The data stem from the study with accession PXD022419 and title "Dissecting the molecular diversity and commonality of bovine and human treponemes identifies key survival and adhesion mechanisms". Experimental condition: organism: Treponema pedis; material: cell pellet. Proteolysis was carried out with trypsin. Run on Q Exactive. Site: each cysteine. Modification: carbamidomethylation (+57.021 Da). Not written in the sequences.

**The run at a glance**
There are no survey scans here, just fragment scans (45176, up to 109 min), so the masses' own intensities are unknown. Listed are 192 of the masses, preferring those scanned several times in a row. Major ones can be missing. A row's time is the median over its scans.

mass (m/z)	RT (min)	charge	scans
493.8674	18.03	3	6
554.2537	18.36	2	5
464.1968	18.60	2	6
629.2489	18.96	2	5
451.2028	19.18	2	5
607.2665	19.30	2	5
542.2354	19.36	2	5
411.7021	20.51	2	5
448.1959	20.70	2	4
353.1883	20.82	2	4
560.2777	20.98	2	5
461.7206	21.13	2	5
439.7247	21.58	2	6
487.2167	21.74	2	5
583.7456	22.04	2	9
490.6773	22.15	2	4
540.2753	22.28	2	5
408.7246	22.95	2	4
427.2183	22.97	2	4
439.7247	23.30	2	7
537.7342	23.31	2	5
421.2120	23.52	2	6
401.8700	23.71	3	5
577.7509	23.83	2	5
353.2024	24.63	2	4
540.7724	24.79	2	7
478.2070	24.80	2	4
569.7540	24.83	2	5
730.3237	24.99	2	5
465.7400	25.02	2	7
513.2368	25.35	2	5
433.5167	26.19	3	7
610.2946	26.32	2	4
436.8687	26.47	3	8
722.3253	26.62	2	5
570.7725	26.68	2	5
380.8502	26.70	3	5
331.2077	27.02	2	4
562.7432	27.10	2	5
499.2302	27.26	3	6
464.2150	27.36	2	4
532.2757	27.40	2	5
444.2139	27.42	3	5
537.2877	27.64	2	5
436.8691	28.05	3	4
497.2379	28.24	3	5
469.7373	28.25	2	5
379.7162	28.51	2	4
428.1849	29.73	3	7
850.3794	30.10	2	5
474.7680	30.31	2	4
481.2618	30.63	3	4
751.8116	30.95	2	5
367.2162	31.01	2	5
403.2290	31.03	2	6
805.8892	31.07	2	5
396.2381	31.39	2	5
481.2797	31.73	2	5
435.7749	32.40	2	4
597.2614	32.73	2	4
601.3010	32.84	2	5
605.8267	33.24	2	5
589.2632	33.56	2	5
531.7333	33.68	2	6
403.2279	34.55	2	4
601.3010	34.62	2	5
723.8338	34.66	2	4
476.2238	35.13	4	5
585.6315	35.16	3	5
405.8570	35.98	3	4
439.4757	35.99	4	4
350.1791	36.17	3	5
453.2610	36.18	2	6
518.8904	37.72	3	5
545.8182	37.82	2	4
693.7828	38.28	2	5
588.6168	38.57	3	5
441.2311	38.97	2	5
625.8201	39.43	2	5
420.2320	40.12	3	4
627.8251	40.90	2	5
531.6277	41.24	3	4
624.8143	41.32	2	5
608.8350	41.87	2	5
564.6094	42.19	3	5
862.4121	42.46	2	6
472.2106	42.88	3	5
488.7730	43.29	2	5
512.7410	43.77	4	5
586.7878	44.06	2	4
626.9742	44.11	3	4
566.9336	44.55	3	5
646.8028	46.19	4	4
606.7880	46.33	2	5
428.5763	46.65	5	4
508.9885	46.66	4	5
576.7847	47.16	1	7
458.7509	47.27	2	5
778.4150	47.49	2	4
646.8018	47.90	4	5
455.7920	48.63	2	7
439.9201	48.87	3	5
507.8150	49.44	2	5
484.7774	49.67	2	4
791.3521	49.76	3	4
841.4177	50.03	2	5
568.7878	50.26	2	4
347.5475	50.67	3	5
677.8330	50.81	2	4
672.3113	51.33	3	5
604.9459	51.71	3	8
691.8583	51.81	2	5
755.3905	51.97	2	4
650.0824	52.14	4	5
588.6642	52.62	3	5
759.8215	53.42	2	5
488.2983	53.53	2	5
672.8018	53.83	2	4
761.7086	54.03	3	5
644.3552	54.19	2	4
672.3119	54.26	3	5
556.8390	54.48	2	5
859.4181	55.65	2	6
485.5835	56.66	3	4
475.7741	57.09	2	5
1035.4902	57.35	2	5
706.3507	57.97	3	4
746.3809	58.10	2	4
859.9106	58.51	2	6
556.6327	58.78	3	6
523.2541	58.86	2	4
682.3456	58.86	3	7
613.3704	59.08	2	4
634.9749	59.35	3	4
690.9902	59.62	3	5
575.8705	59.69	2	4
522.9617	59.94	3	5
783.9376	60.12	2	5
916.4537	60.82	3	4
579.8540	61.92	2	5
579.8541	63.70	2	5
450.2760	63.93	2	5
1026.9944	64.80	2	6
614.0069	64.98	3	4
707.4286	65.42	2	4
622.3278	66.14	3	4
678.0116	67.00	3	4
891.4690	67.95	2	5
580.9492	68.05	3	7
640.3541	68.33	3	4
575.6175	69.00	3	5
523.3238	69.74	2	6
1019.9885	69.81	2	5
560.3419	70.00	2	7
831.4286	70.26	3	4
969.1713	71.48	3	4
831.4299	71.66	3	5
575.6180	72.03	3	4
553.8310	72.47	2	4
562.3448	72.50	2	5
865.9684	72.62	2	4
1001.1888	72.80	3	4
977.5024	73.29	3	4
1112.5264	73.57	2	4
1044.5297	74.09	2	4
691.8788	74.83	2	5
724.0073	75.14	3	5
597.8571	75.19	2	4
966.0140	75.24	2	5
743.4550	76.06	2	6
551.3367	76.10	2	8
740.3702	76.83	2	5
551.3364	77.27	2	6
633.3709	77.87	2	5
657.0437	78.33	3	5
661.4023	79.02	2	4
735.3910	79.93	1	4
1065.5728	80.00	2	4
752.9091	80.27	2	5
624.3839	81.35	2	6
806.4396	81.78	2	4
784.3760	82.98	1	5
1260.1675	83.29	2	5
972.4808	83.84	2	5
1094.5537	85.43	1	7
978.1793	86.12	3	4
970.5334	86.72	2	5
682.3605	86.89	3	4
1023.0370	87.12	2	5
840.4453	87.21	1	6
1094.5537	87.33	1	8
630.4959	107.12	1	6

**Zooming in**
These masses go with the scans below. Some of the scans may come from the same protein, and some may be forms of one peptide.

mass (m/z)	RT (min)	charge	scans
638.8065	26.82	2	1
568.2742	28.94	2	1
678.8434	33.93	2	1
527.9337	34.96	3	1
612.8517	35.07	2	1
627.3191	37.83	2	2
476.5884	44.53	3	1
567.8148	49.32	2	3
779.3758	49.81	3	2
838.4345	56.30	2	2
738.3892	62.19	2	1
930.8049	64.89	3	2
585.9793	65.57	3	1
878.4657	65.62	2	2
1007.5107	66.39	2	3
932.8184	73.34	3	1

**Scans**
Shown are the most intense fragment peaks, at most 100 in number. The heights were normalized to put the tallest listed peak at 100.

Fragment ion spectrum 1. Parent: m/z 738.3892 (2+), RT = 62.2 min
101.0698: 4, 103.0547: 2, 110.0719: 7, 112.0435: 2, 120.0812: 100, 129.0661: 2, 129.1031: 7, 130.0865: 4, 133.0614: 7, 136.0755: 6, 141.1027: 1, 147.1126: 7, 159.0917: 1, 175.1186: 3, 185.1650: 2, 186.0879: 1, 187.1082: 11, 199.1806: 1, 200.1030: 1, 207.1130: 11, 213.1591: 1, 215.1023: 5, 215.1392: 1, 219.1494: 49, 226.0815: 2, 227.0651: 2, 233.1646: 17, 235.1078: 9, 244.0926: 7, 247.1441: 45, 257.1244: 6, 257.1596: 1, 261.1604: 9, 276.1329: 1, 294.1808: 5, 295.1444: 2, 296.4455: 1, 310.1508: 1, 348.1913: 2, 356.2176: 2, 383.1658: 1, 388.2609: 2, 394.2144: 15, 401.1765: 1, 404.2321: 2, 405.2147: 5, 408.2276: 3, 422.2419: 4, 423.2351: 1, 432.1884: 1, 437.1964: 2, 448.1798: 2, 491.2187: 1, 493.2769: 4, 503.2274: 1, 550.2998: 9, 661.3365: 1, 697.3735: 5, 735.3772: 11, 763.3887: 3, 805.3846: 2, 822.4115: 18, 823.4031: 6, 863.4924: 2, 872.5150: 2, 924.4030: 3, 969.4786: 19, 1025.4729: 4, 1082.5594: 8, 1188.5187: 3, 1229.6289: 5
Annotation: 147.1126 (y1 +K); 294.1808 (y2 +F); 422.2419 (y3 +Q); 493.2769 (y4 +A); 550.2998 (y5 +G); 735.3772 (y7 +GQ); 822.4115 (y8 +S); 969.4786 (y9 +F); 1082.5594 (y10 +L); 1229.6289 (y11 +F); 247.1441 (b2 +FV); 394.2144 (b3 +F); 129.1031 (y1-H2O); 130.0865 (y1-NH3); 404.2321 (y3-H2O); 405.2147 (y3-NH3); 661.3365 (y6-NH3); 805.3846 (y8-NH3); 219.1494 (a2); 129.0661 (int GA); 186.0879 (int GQ); 200.1030 (int AQ); 207.1130 (int FS-CO); 233.1646 (int FL-CO); 235.1078 (int FS); 257.1244 (int QGA); 261.1604 (int FL); 276.1329 (int QF); 348.1913 (int LFS); 408.2276 (int FLF); 101.0698 (imm. Q); 120.0812 (imm. F)
Shortlist:
1. FVFLFSGQGAQFK (confidence 0.99)
Source protein: Malonyl CoA-acyl carrier protein transacylase (TPE_2031, S5ZW09, Treponema pedis)

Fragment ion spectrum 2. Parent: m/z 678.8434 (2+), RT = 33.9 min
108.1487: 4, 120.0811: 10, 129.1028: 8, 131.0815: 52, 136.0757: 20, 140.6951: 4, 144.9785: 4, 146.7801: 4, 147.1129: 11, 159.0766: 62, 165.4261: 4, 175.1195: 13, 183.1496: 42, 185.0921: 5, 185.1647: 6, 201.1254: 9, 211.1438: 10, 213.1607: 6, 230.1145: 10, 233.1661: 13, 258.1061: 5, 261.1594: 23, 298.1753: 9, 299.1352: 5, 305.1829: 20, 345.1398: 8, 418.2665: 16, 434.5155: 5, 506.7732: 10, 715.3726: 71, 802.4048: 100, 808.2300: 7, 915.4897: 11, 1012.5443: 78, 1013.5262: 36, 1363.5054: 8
Annotation: 175.1195 (y1 +R); 715.3726 (y6); 802.4048 (y7 +S); 915.4897 (y8 +I); 1012.5443 (y9 +P); 506.7732 (y9^2); 159.0766 (b2 +SA); 230.1145 (b3 +A); 345.1398 (b4 +D); 131.0815 (a2); 183.1496 (int PI-CO); 185.0921 (int SP); 201.1254 (int IS); 211.1438 (int PI); 258.1061 (int AAD); 298.1753 (int PIS); 299.1352 (int PSN)
Shortlist:
1. SAADPISPSNIER (confidence 0.99)
Source protein: Threonine synthase (TPE_0760, S6A352, Treponema pedis)

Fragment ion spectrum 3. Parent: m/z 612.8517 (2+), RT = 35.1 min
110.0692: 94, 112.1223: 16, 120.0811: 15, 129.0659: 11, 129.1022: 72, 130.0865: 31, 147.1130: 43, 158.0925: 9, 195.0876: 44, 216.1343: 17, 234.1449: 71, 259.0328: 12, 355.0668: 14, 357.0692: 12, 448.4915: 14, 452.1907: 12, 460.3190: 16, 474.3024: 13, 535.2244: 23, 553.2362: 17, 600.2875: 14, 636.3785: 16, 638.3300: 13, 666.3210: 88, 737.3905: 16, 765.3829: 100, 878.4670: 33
Annotation: 147.1130 (y1 +K); 234.1449 (y2 +S); 195.0876 (b2 +HG); 452.1907 (b4 +QE); 553.2362 (b5 +T); 666.3210 (b6 +L); 765.3829 (b7 +V); 878.4670 (b8 +L); 129.1022 (y1-H2O); 130.0865 (y1-NH3); 216.1343 (y2-H2O); 535.2244 (b5-H2O); 638.3300 (a6); 737.3905 (a7); 110.0692 (imm. H)
Shortlist:
1. HGQETLVLISK (confidence 0.99)
Source protein: Threonine synthase (TPE_0760, S6A352, Treponema pedis)

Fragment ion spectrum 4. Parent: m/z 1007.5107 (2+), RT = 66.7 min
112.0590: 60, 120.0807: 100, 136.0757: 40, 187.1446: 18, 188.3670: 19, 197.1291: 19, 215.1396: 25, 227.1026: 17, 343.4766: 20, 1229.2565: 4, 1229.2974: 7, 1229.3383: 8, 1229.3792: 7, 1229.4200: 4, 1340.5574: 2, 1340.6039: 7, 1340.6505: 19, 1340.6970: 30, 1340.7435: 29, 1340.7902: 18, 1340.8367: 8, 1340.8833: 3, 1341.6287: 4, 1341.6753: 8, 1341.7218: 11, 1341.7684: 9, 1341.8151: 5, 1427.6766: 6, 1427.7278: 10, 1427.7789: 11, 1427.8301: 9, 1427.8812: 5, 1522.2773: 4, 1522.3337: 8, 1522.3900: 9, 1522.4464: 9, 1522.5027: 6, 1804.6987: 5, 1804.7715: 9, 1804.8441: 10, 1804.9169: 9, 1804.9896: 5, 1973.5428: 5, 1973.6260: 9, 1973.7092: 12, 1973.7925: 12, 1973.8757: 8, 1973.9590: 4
Annotation: none
Shortlist: no confident match

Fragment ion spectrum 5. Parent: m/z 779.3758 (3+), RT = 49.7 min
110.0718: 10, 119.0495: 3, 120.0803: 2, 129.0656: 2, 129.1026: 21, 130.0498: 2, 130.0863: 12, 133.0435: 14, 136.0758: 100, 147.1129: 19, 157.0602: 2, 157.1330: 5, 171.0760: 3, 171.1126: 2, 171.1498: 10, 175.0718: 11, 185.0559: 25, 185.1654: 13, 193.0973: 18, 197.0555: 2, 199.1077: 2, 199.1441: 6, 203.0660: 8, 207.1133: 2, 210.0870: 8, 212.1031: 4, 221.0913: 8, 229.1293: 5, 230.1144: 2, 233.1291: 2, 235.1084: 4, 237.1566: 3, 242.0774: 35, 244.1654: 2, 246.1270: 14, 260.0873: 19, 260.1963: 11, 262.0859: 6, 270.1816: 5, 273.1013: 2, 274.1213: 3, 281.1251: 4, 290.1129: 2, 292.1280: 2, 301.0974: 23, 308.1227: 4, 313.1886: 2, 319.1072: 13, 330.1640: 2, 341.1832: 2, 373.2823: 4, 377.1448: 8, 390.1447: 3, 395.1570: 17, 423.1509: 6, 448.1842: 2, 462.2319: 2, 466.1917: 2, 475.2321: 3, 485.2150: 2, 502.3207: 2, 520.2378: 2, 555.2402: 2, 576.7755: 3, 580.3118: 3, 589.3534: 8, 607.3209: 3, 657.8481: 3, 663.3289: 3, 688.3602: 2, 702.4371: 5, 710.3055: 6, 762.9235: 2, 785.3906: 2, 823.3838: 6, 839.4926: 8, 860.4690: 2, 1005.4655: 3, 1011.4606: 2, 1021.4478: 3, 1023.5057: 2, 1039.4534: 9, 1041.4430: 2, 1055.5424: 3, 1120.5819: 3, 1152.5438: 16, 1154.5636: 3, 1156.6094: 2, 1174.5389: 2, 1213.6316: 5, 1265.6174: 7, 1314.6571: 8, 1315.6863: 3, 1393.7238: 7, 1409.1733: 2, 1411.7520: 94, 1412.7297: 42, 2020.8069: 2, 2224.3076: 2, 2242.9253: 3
Annotation: 147.1129 (y1 +K); 260.1963 (y2 +I); 373.2823 (y3 +I); 502.3207 (y4 +E); 589.3534 (y5 +S); 702.4371 (y6 +L); 839.4926 (y7 +H); 1156.6094 (y10 +TSE); 1213.6316 (y11 +G); 607.3209 (y11^2); 657.8481 (y12^2 +T); 1411.7520 (y13 +P); 762.9235 (y14^2 +L); 203.0660 (b2 +DS); 260.0873 (b3 +G); 423.1509 (b4 +Y); 129.1026 (y1-H2O); 130.0863 (y1-NH3); 1393.7238 (y13-H2O); 185.0559 (b2-H2O); 242.0774 (b3-H2O); 175.0718 (a2); 395.1570 (a4); 129.0656 (int AG); 171.1126 (int PT-CO); 193.0973 (int GY-CO); 199.1077 (int PT); 207.1133 (int YA-CO); 212.1031 (int AGT-H2O); 221.0913 (int GY); 230.1144 (int AGT); 235.1084 (int YA); 246.1270 (int CL-CO); 262.0859 (int TC); 274.1213 (int CL); 290.1129 (int SGY-H2O); 292.1280 (int GYA); 301.0974 (int GTC-H2O); 308.1227 (int SGY); 319.1072 (int GTC); 330.1640 (int LSE); 390.1447 (int AGTC); 110.0718 (imm. H); 133.0435 (imm. C(cam)); 136.0758 (imm. Y)
Shortlist:
1. DSGYAGTCLPTGTSEHLSEIIK (confidence 0.99)
Source protein: Malonyl CoA-acyl carrier protein transacylase (TPE_2031, S5ZW09, Treponema pedis)

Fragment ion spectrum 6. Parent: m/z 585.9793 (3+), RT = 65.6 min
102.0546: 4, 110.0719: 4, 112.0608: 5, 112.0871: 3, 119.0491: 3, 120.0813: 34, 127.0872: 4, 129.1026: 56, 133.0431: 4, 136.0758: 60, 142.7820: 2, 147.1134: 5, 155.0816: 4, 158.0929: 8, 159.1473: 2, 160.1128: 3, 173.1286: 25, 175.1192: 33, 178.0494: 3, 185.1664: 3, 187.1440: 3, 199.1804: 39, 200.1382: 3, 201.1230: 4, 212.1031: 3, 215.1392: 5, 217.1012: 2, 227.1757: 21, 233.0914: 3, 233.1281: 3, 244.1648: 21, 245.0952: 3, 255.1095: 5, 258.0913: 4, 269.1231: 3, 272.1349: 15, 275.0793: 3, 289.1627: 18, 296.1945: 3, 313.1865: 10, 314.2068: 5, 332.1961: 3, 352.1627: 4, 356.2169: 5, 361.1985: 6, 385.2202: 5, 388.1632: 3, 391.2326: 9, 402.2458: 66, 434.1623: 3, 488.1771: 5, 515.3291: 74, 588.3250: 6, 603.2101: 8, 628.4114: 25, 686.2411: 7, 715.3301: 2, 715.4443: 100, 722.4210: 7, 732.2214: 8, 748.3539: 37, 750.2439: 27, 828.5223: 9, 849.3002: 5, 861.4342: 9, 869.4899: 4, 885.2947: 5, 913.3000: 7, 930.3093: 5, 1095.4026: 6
Annotation: 175.1192 (y1 +R); 361.1985 (y2 +W); 588.3250 (y4 +NL); 748.3539 (y5 +C); 861.4342 (y6 +L); 227.1757 (b2 +LL); 356.2169 (b3 +E); 158.0929 (y1-NH3); 199.1804 (a2); 102.0546 (imm. E); 112.0871 (imm. R-NH3); 133.0431 (imm. C(cam))
Shortlist:
1. LLEIGPGNTLCNLWR (confidence 0.99)
Source protein: Malonyl CoA-acyl carrier protein transacylase (TPE_2031, S5ZW09, Treponema pedis)

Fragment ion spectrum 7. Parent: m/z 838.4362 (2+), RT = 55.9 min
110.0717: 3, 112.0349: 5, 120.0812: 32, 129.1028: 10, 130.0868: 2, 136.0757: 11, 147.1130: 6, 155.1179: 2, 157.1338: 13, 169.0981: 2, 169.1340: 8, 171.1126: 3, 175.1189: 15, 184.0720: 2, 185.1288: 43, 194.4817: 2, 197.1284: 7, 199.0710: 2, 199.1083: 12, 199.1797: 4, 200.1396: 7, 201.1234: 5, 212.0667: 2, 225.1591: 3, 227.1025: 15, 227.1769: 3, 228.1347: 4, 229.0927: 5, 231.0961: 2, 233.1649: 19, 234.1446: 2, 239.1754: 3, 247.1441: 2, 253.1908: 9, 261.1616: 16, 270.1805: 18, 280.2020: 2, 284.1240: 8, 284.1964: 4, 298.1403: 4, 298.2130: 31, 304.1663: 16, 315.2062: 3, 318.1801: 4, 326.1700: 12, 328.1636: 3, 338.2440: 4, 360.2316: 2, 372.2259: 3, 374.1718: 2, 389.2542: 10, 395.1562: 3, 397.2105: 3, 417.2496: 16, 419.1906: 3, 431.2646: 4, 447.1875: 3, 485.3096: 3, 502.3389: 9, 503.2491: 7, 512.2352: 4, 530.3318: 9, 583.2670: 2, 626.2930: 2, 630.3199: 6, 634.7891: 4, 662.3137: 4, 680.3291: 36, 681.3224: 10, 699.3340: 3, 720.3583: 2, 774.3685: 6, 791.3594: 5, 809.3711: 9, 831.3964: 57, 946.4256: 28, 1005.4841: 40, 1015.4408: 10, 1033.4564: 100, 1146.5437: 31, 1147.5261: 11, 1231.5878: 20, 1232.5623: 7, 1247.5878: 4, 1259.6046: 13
Annotation: 147.1130 (y1 +K); 234.1446 (y2 +S); 397.2105 (y3 +Y); 512.2352 (y4 +D); 583.2670 (y5 +A); 680.3291 (y6 +P); 809.3711 (y7 +E); 1005.4841 (y9 +PV); 503.2491 (y9^2); 1231.5878 (y11 +PE); 185.1288 (b2 +AL); 298.2130 (b3 +I); 129.1028 (y1-H2O); 130.0868 (y1-NH3); 662.3137 (y6-H2O); 791.3594 (y7-H2O); 681.3224 (y12-NH3^2); 280.2020 (b3-H2O); 157.1338 (a2); 284.1240 (int PAD); 298.1403 (int EPA); 326.1700 (int EPV); 374.1718 (int FPE); 447.1875 (int PADY); 120.0812 (imm. F); 136.0757 (imm. Y)
Shortlist:
1. ALIFPEPVEPADYSK (confidence 0.99)
Source protein: Threonine synthase (TPE_0760, S6A352, Treponema pedis)

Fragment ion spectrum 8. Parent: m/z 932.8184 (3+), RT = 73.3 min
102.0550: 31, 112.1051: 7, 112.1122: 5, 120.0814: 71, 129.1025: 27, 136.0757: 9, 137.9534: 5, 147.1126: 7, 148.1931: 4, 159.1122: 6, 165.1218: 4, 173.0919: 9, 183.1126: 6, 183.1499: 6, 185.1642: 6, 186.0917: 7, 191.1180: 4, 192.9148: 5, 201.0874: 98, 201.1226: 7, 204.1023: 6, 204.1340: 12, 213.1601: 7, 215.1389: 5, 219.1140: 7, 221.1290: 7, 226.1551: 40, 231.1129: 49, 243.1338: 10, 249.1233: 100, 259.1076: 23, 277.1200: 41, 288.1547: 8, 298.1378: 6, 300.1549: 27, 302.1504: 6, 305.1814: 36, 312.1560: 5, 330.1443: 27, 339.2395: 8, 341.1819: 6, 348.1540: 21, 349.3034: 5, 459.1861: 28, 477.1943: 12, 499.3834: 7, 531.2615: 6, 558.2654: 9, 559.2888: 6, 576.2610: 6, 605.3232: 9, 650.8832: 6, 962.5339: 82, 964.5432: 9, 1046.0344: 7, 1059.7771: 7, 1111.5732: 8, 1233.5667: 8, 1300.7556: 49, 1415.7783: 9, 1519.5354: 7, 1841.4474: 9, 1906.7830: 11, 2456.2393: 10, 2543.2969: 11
Annotation: 147.1126 (y1 +K); 204.1340 (y2 +G); 305.1814 (y3 +T); 605.3232 (y6 +SNV); 962.5339 (y9 +PLF); 1300.7556 (y12 +PKI); 650.8832 (y12^2); 1415.7783 (y13 +D); 277.1200 (b2 +EF); 348.1540 (b3 +A); 477.1943 (b4 +E); 576.2610 (b5 +V); 129.1025 (y1-H2O); 288.1547 (y3-NH3); 1046.0344 (y19-NH3^2); 259.1076 (b2-H2O); 330.1443 (b3-H2O); 459.1861 (b4-H2O); 102.0550 (a1); 249.1233 (a2); 173.0919 (int AE-CO); 183.1126 (int VT-H2O); 185.1642 (int VL-CO); 191.1180 (int FA-CO); 201.0874 (int AE); 201.1226 (int VT); 213.1601 (int VL); 215.1389 (int LE-CO); 219.1140 (int FA); 226.1551 (int PK); 243.1338 (int LE); 300.1549 (int AEV); 339.2395 (int PKI); 341.1819 (int DPK); 559.2888 (int PLFSN); 120.0814 (imm. F)
Shortlist:
1. EFAEVLESVTFEDPKIPLFSNVTGK (confidence 0.90)
Source protein: Malonyl CoA-acyl carrier protein transacylase (TPE_2031, S5ZW09, Treponema pedis)

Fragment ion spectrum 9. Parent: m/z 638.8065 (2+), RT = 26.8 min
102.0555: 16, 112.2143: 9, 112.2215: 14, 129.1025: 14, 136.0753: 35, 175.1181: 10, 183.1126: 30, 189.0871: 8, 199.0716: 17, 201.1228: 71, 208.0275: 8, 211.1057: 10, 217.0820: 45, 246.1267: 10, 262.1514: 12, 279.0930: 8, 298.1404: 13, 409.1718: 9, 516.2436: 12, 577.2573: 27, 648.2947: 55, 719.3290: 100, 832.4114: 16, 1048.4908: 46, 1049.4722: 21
Annotation: 175.1181 (y1 +R); 262.1514 (y2 +S); 577.2573 (y5 +GEE); 648.2947 (y6 +A); 719.3290 (y7 +A); 832.4114 (y8 +L); 1048.4908 (y10 +SE); 211.1057 (b2-H2O); 298.1404 (b3-H2O); 102.0555 (a1); 201.1228 (a2); 189.0871 (int SE-CO); 199.0716 (int SE-H2O); 217.0820 (int SE)
Shortlist:
1. EVSELAAGEESR (confidence 0.99)
Source protein: Malonyl CoA-acyl carrier protein transacylase (TPE_2031, S5ZW09, Treponema pedis)

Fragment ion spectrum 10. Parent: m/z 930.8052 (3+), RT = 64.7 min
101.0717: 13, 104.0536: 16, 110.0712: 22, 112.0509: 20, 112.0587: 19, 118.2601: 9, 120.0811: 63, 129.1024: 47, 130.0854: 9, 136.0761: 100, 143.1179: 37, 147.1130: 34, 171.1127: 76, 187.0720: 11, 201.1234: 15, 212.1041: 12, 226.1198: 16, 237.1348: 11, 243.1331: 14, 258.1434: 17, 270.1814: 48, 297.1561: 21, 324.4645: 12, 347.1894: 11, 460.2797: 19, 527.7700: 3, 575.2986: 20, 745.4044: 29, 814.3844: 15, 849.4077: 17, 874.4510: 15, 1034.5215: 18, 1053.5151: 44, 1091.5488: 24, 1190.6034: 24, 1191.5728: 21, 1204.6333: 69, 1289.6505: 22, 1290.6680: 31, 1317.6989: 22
Annotation: 147.1130 (y1 +K); 347.1894 (y3 +AE); 460.2797 (y4 +I); 575.2986 (y5 +D); 745.4044 (y7 +GL); 874.4510 (y8 +E); 1190.6034 (y12); 1289.6505 (y13 +V); 171.1127 (b2 +GI); 270.1814 (b3 +V); 129.1024 (y1-H2O); 130.0854 (y1-NH3); 258.1434 (y2-H2O); 143.1179 (a2); 187.0720 (int EG); 201.1234 (int TV); 297.1561 (int PAQ); 101.0717 (imm. Q); 104.0536 (imm. M); 120.0811 (imm. F)
Shortlist:
1. GIVFAANMNSPAQTVVSGTAEGLDIAEK (confidence 0.90)
Source protein: Malonyl CoA-acyl carrier protein transacylase (TPE_2031, S5ZW09, Treponema pedis)

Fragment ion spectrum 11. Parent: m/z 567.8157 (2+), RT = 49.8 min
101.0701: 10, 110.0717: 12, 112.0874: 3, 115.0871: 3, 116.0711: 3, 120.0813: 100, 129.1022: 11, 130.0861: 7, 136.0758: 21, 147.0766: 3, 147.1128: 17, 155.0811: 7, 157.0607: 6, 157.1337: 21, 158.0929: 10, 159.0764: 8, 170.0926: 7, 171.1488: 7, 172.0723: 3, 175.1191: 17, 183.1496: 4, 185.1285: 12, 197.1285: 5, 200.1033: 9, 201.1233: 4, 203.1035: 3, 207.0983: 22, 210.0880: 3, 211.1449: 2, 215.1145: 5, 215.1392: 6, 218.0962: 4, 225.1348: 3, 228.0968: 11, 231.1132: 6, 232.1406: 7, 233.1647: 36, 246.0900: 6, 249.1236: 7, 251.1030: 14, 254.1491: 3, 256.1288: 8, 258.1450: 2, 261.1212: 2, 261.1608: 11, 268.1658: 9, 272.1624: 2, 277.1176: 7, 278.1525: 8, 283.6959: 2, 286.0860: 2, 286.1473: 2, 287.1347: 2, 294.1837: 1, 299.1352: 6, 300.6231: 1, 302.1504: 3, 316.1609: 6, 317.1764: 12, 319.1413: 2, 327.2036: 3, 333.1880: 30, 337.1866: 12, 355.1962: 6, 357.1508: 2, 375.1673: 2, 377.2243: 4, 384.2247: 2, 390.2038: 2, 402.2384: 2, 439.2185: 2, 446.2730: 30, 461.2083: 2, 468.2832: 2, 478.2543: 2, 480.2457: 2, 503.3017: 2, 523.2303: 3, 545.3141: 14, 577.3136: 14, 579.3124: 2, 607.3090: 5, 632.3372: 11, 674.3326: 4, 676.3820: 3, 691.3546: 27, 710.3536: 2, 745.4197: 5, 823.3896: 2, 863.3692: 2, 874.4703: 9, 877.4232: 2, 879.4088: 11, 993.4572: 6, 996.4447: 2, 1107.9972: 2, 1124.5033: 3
Annotation: 147.1128 (y1 +K); 278.1525 (y2 +M); 377.2243 (y3 +V); 545.3141 (y5 +PA); 632.3372 (y6 +S); 745.4197 (y7 +I); 874.4703 (y8 +E); 261.1608 (b2 +IF); 390.2038 (b3 +E); 129.1022 (y1-H2O); 130.0861 (y1-NH3); 233.1647 (a2); 256.1288 (int SPA); 268.1658 (int PAV); 355.1962 (int SPAV); 120.0813 (imm. F)
Shortlist:
1. IFEISPAVMK (confidence 0.99)
Source protein: Threonine synthase (TPE_0760, S6A352, Treponema pedis)
Probable second peptide in the scan: IASSAQFNGMNMLTGR [z=3] - 175.1191 (y1); 185.1285 (b2); 232.1406 (y2); 272.1624 (b3); 333.1880 (y3); 446.2730 (y4); 577.3136 (y5); 691.3546 (y6); 993.4572 (y9)

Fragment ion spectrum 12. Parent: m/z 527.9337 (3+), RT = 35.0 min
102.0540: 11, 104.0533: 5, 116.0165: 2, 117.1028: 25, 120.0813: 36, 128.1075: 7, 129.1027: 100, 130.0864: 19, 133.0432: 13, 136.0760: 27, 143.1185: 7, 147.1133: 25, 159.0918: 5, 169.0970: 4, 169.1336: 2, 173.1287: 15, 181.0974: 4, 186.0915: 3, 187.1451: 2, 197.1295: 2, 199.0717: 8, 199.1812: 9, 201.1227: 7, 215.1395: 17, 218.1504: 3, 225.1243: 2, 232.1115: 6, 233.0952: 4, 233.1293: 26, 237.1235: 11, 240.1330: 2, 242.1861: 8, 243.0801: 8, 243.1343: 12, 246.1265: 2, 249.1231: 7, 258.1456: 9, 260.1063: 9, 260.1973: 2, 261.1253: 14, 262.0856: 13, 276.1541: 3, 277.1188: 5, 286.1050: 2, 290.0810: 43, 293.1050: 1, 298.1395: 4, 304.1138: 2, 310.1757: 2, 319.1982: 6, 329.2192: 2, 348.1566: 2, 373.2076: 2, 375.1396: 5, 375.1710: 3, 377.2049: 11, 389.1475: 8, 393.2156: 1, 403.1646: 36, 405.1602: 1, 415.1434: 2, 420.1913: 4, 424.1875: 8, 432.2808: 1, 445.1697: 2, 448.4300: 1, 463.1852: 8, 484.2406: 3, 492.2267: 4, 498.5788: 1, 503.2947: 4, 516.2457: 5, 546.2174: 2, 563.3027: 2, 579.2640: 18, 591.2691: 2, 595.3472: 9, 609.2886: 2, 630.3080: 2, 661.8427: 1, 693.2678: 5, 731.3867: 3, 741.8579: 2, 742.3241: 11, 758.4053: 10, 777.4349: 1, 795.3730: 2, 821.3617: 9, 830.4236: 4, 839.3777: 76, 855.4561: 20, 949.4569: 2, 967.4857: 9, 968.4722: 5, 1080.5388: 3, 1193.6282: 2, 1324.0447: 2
Annotation: 147.1133 (y1 +K); 276.1541 (y2 +E); 377.2049 (y3 +T); 492.2267 (y4 +D); 579.2640 (y5 +S); 742.3241 (y6 +Y); 839.3777 (y7 +P); 420.1913 (y7^2); 967.4857 (y8 +K); 484.2406 (y8^2); 1080.5388 (y9 +L); 1193.6282 (y10 +L); 661.8427 (y11^2 +E); 741.8579 (y12^2 +C); 260.1063 (b2 +VC); 389.1475 (b3 +E); 129.1027 (y1-H2O); 130.0864 (y1-NH3); 258.1456 (y2-H2O); 821.3617 (y7-H2O); 949.4569 (y8-H2O); 232.1115 (a2); 286.1050 (int SDT-H2O); 304.1138 (int SDT); 348.1566 (int PYS); 403.1646 (int CEL); 516.2457 (int CELL); 693.2678 (int PYSDTE); 102.0540 (imm. E); 133.0432 (imm. C(cam)); 136.0760 (imm. Y)
Shortlist:
1. VCELLKPYSDTEK (confidence 0.99)
Source protein: Malonyl CoA-acyl carrier protein transacylase (TPE_2031, S5ZW09, Treponema pedis)
Probable second peptide in the scan: VTPYYLTAK [z=2] - 201.1227 (b2); 218.1504 (y2); 319.1982 (y3); 432.2808 (y4); 595.3472 (y5); 758.4053 (y6); 855.4561 (y7)

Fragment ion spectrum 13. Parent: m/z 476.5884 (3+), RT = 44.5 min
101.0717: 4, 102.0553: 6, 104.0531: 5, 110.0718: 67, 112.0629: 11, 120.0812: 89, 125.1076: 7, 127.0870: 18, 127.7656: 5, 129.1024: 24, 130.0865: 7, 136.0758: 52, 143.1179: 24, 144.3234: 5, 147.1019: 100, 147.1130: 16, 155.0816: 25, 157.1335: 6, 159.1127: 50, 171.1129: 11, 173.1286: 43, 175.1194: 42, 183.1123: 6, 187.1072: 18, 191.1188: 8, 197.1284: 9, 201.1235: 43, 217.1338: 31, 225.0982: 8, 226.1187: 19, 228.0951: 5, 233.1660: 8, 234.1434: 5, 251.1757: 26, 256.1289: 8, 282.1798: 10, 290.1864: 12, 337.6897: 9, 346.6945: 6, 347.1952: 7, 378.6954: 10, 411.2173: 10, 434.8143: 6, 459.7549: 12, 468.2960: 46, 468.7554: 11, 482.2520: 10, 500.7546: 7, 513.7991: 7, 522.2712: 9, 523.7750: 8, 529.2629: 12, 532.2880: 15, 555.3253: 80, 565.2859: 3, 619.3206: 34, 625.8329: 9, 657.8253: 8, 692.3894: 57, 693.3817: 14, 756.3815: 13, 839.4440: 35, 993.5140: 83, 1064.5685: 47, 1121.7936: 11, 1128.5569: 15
Annotation: 175.1194 (y1 +R); 532.2880 (y4 +PLM[Oxidation]); 619.3206 (y5 +S); 756.3815 (y6 +H); 378.6954 (y6^2); 500.7546 (y8^2 +PF); 529.2629 (y9^2 +G); 1128.5569 (y10 +A); 657.8253 (y12^2 +SV); 201.1235 (b2 +LS); 993.5140 (b10); 468.2960 (y4-CH4SO); 555.3253 (y5-CH4SO); 346.6945 (y6-CH4SO^2); 468.7554 (y8-CH4SO^2); 1064.5685 (y10-CH4SO); 625.8329 (y12-CH4SO^2); 183.1123 (b2-H2O); 282.1798 (b3-H2O); 173.1286 (a2); 226.1187 (int AGP); 104.0531 (imm. M); 110.0718 (imm. H); 120.0812 (imm. F)
Shortlist:
1. LSVAGPFHSPLM[Oxidation]R (confidence 0.99)
Source protein: Malonyl CoA-acyl carrier protein transacylase (TPE_2031, S5ZW09, Treponema pedis)

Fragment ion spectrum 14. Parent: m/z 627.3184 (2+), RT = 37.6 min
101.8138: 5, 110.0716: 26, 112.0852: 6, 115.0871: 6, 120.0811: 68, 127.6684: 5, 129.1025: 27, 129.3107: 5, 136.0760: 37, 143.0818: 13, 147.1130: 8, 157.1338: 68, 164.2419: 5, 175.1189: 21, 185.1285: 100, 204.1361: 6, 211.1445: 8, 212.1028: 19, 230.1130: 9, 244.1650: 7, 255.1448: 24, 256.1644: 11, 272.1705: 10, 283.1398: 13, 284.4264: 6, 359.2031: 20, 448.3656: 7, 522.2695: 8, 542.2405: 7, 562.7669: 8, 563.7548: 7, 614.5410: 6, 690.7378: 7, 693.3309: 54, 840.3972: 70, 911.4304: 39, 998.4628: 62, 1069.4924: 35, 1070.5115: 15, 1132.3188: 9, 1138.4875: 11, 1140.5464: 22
Annotation: 175.1189 (y1 +R); 272.1705 (y2 +P); 359.2031 (y3 +S); 522.2695 (y4 +Y); 693.3309 (y6 +GN); 840.3972 (y7 +F); 911.4304 (y8 +A); 998.4628 (y9 +S); 1069.4924 (y10 +A); 1140.5464 (y11 +A); 185.1285 (b2 +IA); 256.1644 (b3 +A); 255.1448 (y2-NH3); 157.1338 (a2); 115.0871 (int AA-CO); 143.0818 (int AA); 212.1028 (int AAS-H2O); 230.1130 (int AAS); 112.0852 (imm. R-NH3); 120.0811 (imm. F); 136.0760 (imm. Y)
Shortlist:
1. IAASAFGNYSPR (confidence 0.99)
Source protein: Threonine synthase (TPE_0760, S6A352, Treponema pedis)

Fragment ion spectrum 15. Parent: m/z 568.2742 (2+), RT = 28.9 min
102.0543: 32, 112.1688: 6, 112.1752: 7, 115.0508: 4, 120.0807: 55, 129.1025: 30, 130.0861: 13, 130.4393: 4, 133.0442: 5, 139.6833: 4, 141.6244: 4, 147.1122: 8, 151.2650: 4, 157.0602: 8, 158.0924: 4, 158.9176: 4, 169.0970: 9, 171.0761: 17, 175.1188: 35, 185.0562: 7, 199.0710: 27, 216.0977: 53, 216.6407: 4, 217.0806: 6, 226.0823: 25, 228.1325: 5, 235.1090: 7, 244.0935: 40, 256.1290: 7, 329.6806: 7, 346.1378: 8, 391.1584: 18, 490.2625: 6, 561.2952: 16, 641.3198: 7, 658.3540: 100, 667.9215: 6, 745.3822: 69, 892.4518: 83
Annotation: 175.1188 (y1 +R); 490.2625 (y4 +VSE); 561.2952 (y5 +A); 658.3540 (y6 +P); 329.6806 (y6^2); 745.3822 (y7 +S); 892.4518 (y8 +F); 244.0935 (b2 +NE); 391.1584 (b3 +F); 158.0924 (y1-NH3); 641.3198 (y6-NH3); 226.0823 (b2-H2O); 216.0977 (a2); 169.0970 (int PA); 199.0710 (int SE-H2O); 217.0806 (int SE); 235.1090 (int FS); 256.1290 (int SPA); 102.0543 (imm. E); 120.0807 (imm. F)
Shortlist:
1. NEFSPAVSER (confidence 0.99)
Source protein: Threonine synthase (TPE_0760, S6A352, Treponema pedis)

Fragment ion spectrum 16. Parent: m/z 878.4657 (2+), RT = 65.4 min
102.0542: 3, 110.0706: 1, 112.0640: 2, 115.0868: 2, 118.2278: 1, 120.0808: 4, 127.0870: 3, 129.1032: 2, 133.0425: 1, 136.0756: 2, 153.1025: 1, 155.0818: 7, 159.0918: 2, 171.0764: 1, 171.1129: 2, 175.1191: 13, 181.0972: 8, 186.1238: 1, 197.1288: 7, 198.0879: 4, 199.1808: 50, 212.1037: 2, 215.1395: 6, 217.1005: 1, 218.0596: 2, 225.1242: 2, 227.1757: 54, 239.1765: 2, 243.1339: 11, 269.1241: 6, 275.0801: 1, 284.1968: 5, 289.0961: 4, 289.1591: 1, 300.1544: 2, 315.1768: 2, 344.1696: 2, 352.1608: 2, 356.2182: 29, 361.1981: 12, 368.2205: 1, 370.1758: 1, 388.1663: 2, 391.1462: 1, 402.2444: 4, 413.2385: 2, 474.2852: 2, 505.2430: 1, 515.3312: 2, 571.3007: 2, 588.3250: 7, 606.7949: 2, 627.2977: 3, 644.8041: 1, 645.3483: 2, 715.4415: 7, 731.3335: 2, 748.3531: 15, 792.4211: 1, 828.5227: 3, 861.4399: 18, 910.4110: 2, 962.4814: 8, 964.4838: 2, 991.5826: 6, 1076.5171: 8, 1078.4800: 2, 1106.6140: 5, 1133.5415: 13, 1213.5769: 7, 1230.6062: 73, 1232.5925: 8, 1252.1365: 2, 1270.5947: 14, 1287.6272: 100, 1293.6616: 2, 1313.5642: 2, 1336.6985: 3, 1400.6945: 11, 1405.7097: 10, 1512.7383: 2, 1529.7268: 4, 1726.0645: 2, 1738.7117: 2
Same neutral mass as scan 6, at another charge and at about the same time. The peaks in common include scan 6's b2, b3, y1, y2, y4, y5 and y6.
Annotation: 175.1191 (y1 +R); 361.1981 (y2 +W); 474.2852 (y3 +L); 588.3250 (y4 +N); 748.3531 (y5 +C); 861.4399 (y6 +L); 962.4814 (y7 +T); 1133.5415 (y9 +GN); 1230.6062 (y10 +P); 1287.6272 (y11 +G); 227.1757 (b2 +LL); 356.2182 (b3 +E); 344.1696 (y2-NH3); 571.3007 (y4-NH3); 731.3335 (y5-NH3); 1213.5769 (y10-NH3); 606.7949 (y10-H2O^2); 1270.5947 (y11-NH3); 1512.7383 (y13-NH3); 199.1808 (a2); 127.0870 (int GP-CO); 155.0818 (int GP); 171.1129 (int IG); 197.1288 (int TL-H2O); 212.1037 (int GPG); 215.1395 (int TL); 225.1242 (int LE-H2O); 243.1339 (int LE); 269.1241 (int PGN); 275.0801 (int CN); 300.1544 (int EIG); 388.1663 (int LCN); 413.2385 (int LEIG); 102.0542 (imm. E); 133.0425 (imm. C(cam)); 159.0918 (imm. W)
Shortlist:
1. LLEIGPGNTLCNLWR (confidence 0.99)
Source protein: Malonyl CoA-acyl carrier protein transacylase (TPE_2031, S5ZW09, Treponema pedis)

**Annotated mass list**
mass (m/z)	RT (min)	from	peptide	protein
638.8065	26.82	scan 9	EVSELAAGEESR	Malonyl CoA-acyl carrier protein transacylase (S5ZW09)
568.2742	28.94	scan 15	NEFSPAVSER	Threonine synthase (S6A352)
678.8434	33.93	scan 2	SAADPISPSNIER	Threonine synthase (S6A352)
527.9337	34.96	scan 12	VCELLKPYSDTEK	Malonyl CoA-acyl carrier protein transacylase (S5ZW09)
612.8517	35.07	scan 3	HGQETLVLISK	Threonine synthase (S6A352)
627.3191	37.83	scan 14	IAASAFGNYSPR	Threonine synthase (S6A352)
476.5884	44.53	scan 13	LSVAGPFHSPLM[Oxidation]R	Malonyl CoA-acyl carrier protein transacylase (S5ZW09)
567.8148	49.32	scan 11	IFEISPAVMK	Threonine synthase (S6A352)
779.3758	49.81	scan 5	DSGYAGTCLPTGTSEHLSEIIK	Malonyl CoA-acyl carrier protein transacylase (S5ZW09)
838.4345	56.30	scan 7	ALIFPEPVEPADYSK	Threonine synthase (S6A352)
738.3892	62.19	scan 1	FVFLFSGQGAQFK	Malonyl CoA-acyl carrier protein transacylase (S5ZW09)
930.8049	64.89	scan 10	GIVFAANMNSPAQTVVSGTAEGLDIAEK	Malonyl CoA-acyl carrier protein transacylase (S5ZW09)
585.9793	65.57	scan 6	LLEIGPGNTLCNLWR	Malonyl CoA-acyl carrier protein transacylase (S5ZW09)
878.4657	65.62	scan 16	LLEIGPGNTLCNLWR	Malonyl CoA-acyl carrier protein transacylase (S5ZW09)
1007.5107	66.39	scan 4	unlabelled	-
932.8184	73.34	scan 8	EFAEVLESVTFEDPKIPLFSNVTGK	Malonyl CoA-acyl carrier protein transacylase (S5ZW09)

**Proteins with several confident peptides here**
- Scans 1, 5, 6, 8, 9, 10, 12, 13 and 16: 8 peptides of Malonyl CoA-acyl carrier protein transacylase (TPE_2031, S5ZW09, Treponema pedis). These scans cover residues 3-15, 146-186, 199-211, 216-240 and 268-316 of its 320 residues.
- Scans 2, 3, 7, 11, 14 and 15: 6 peptides of Threonine synthase (TPE_0760, S6A352, Treponema pedis). These scans cover residues 65-86, 301-313, 317-341 and 374-384 of its 437 residues.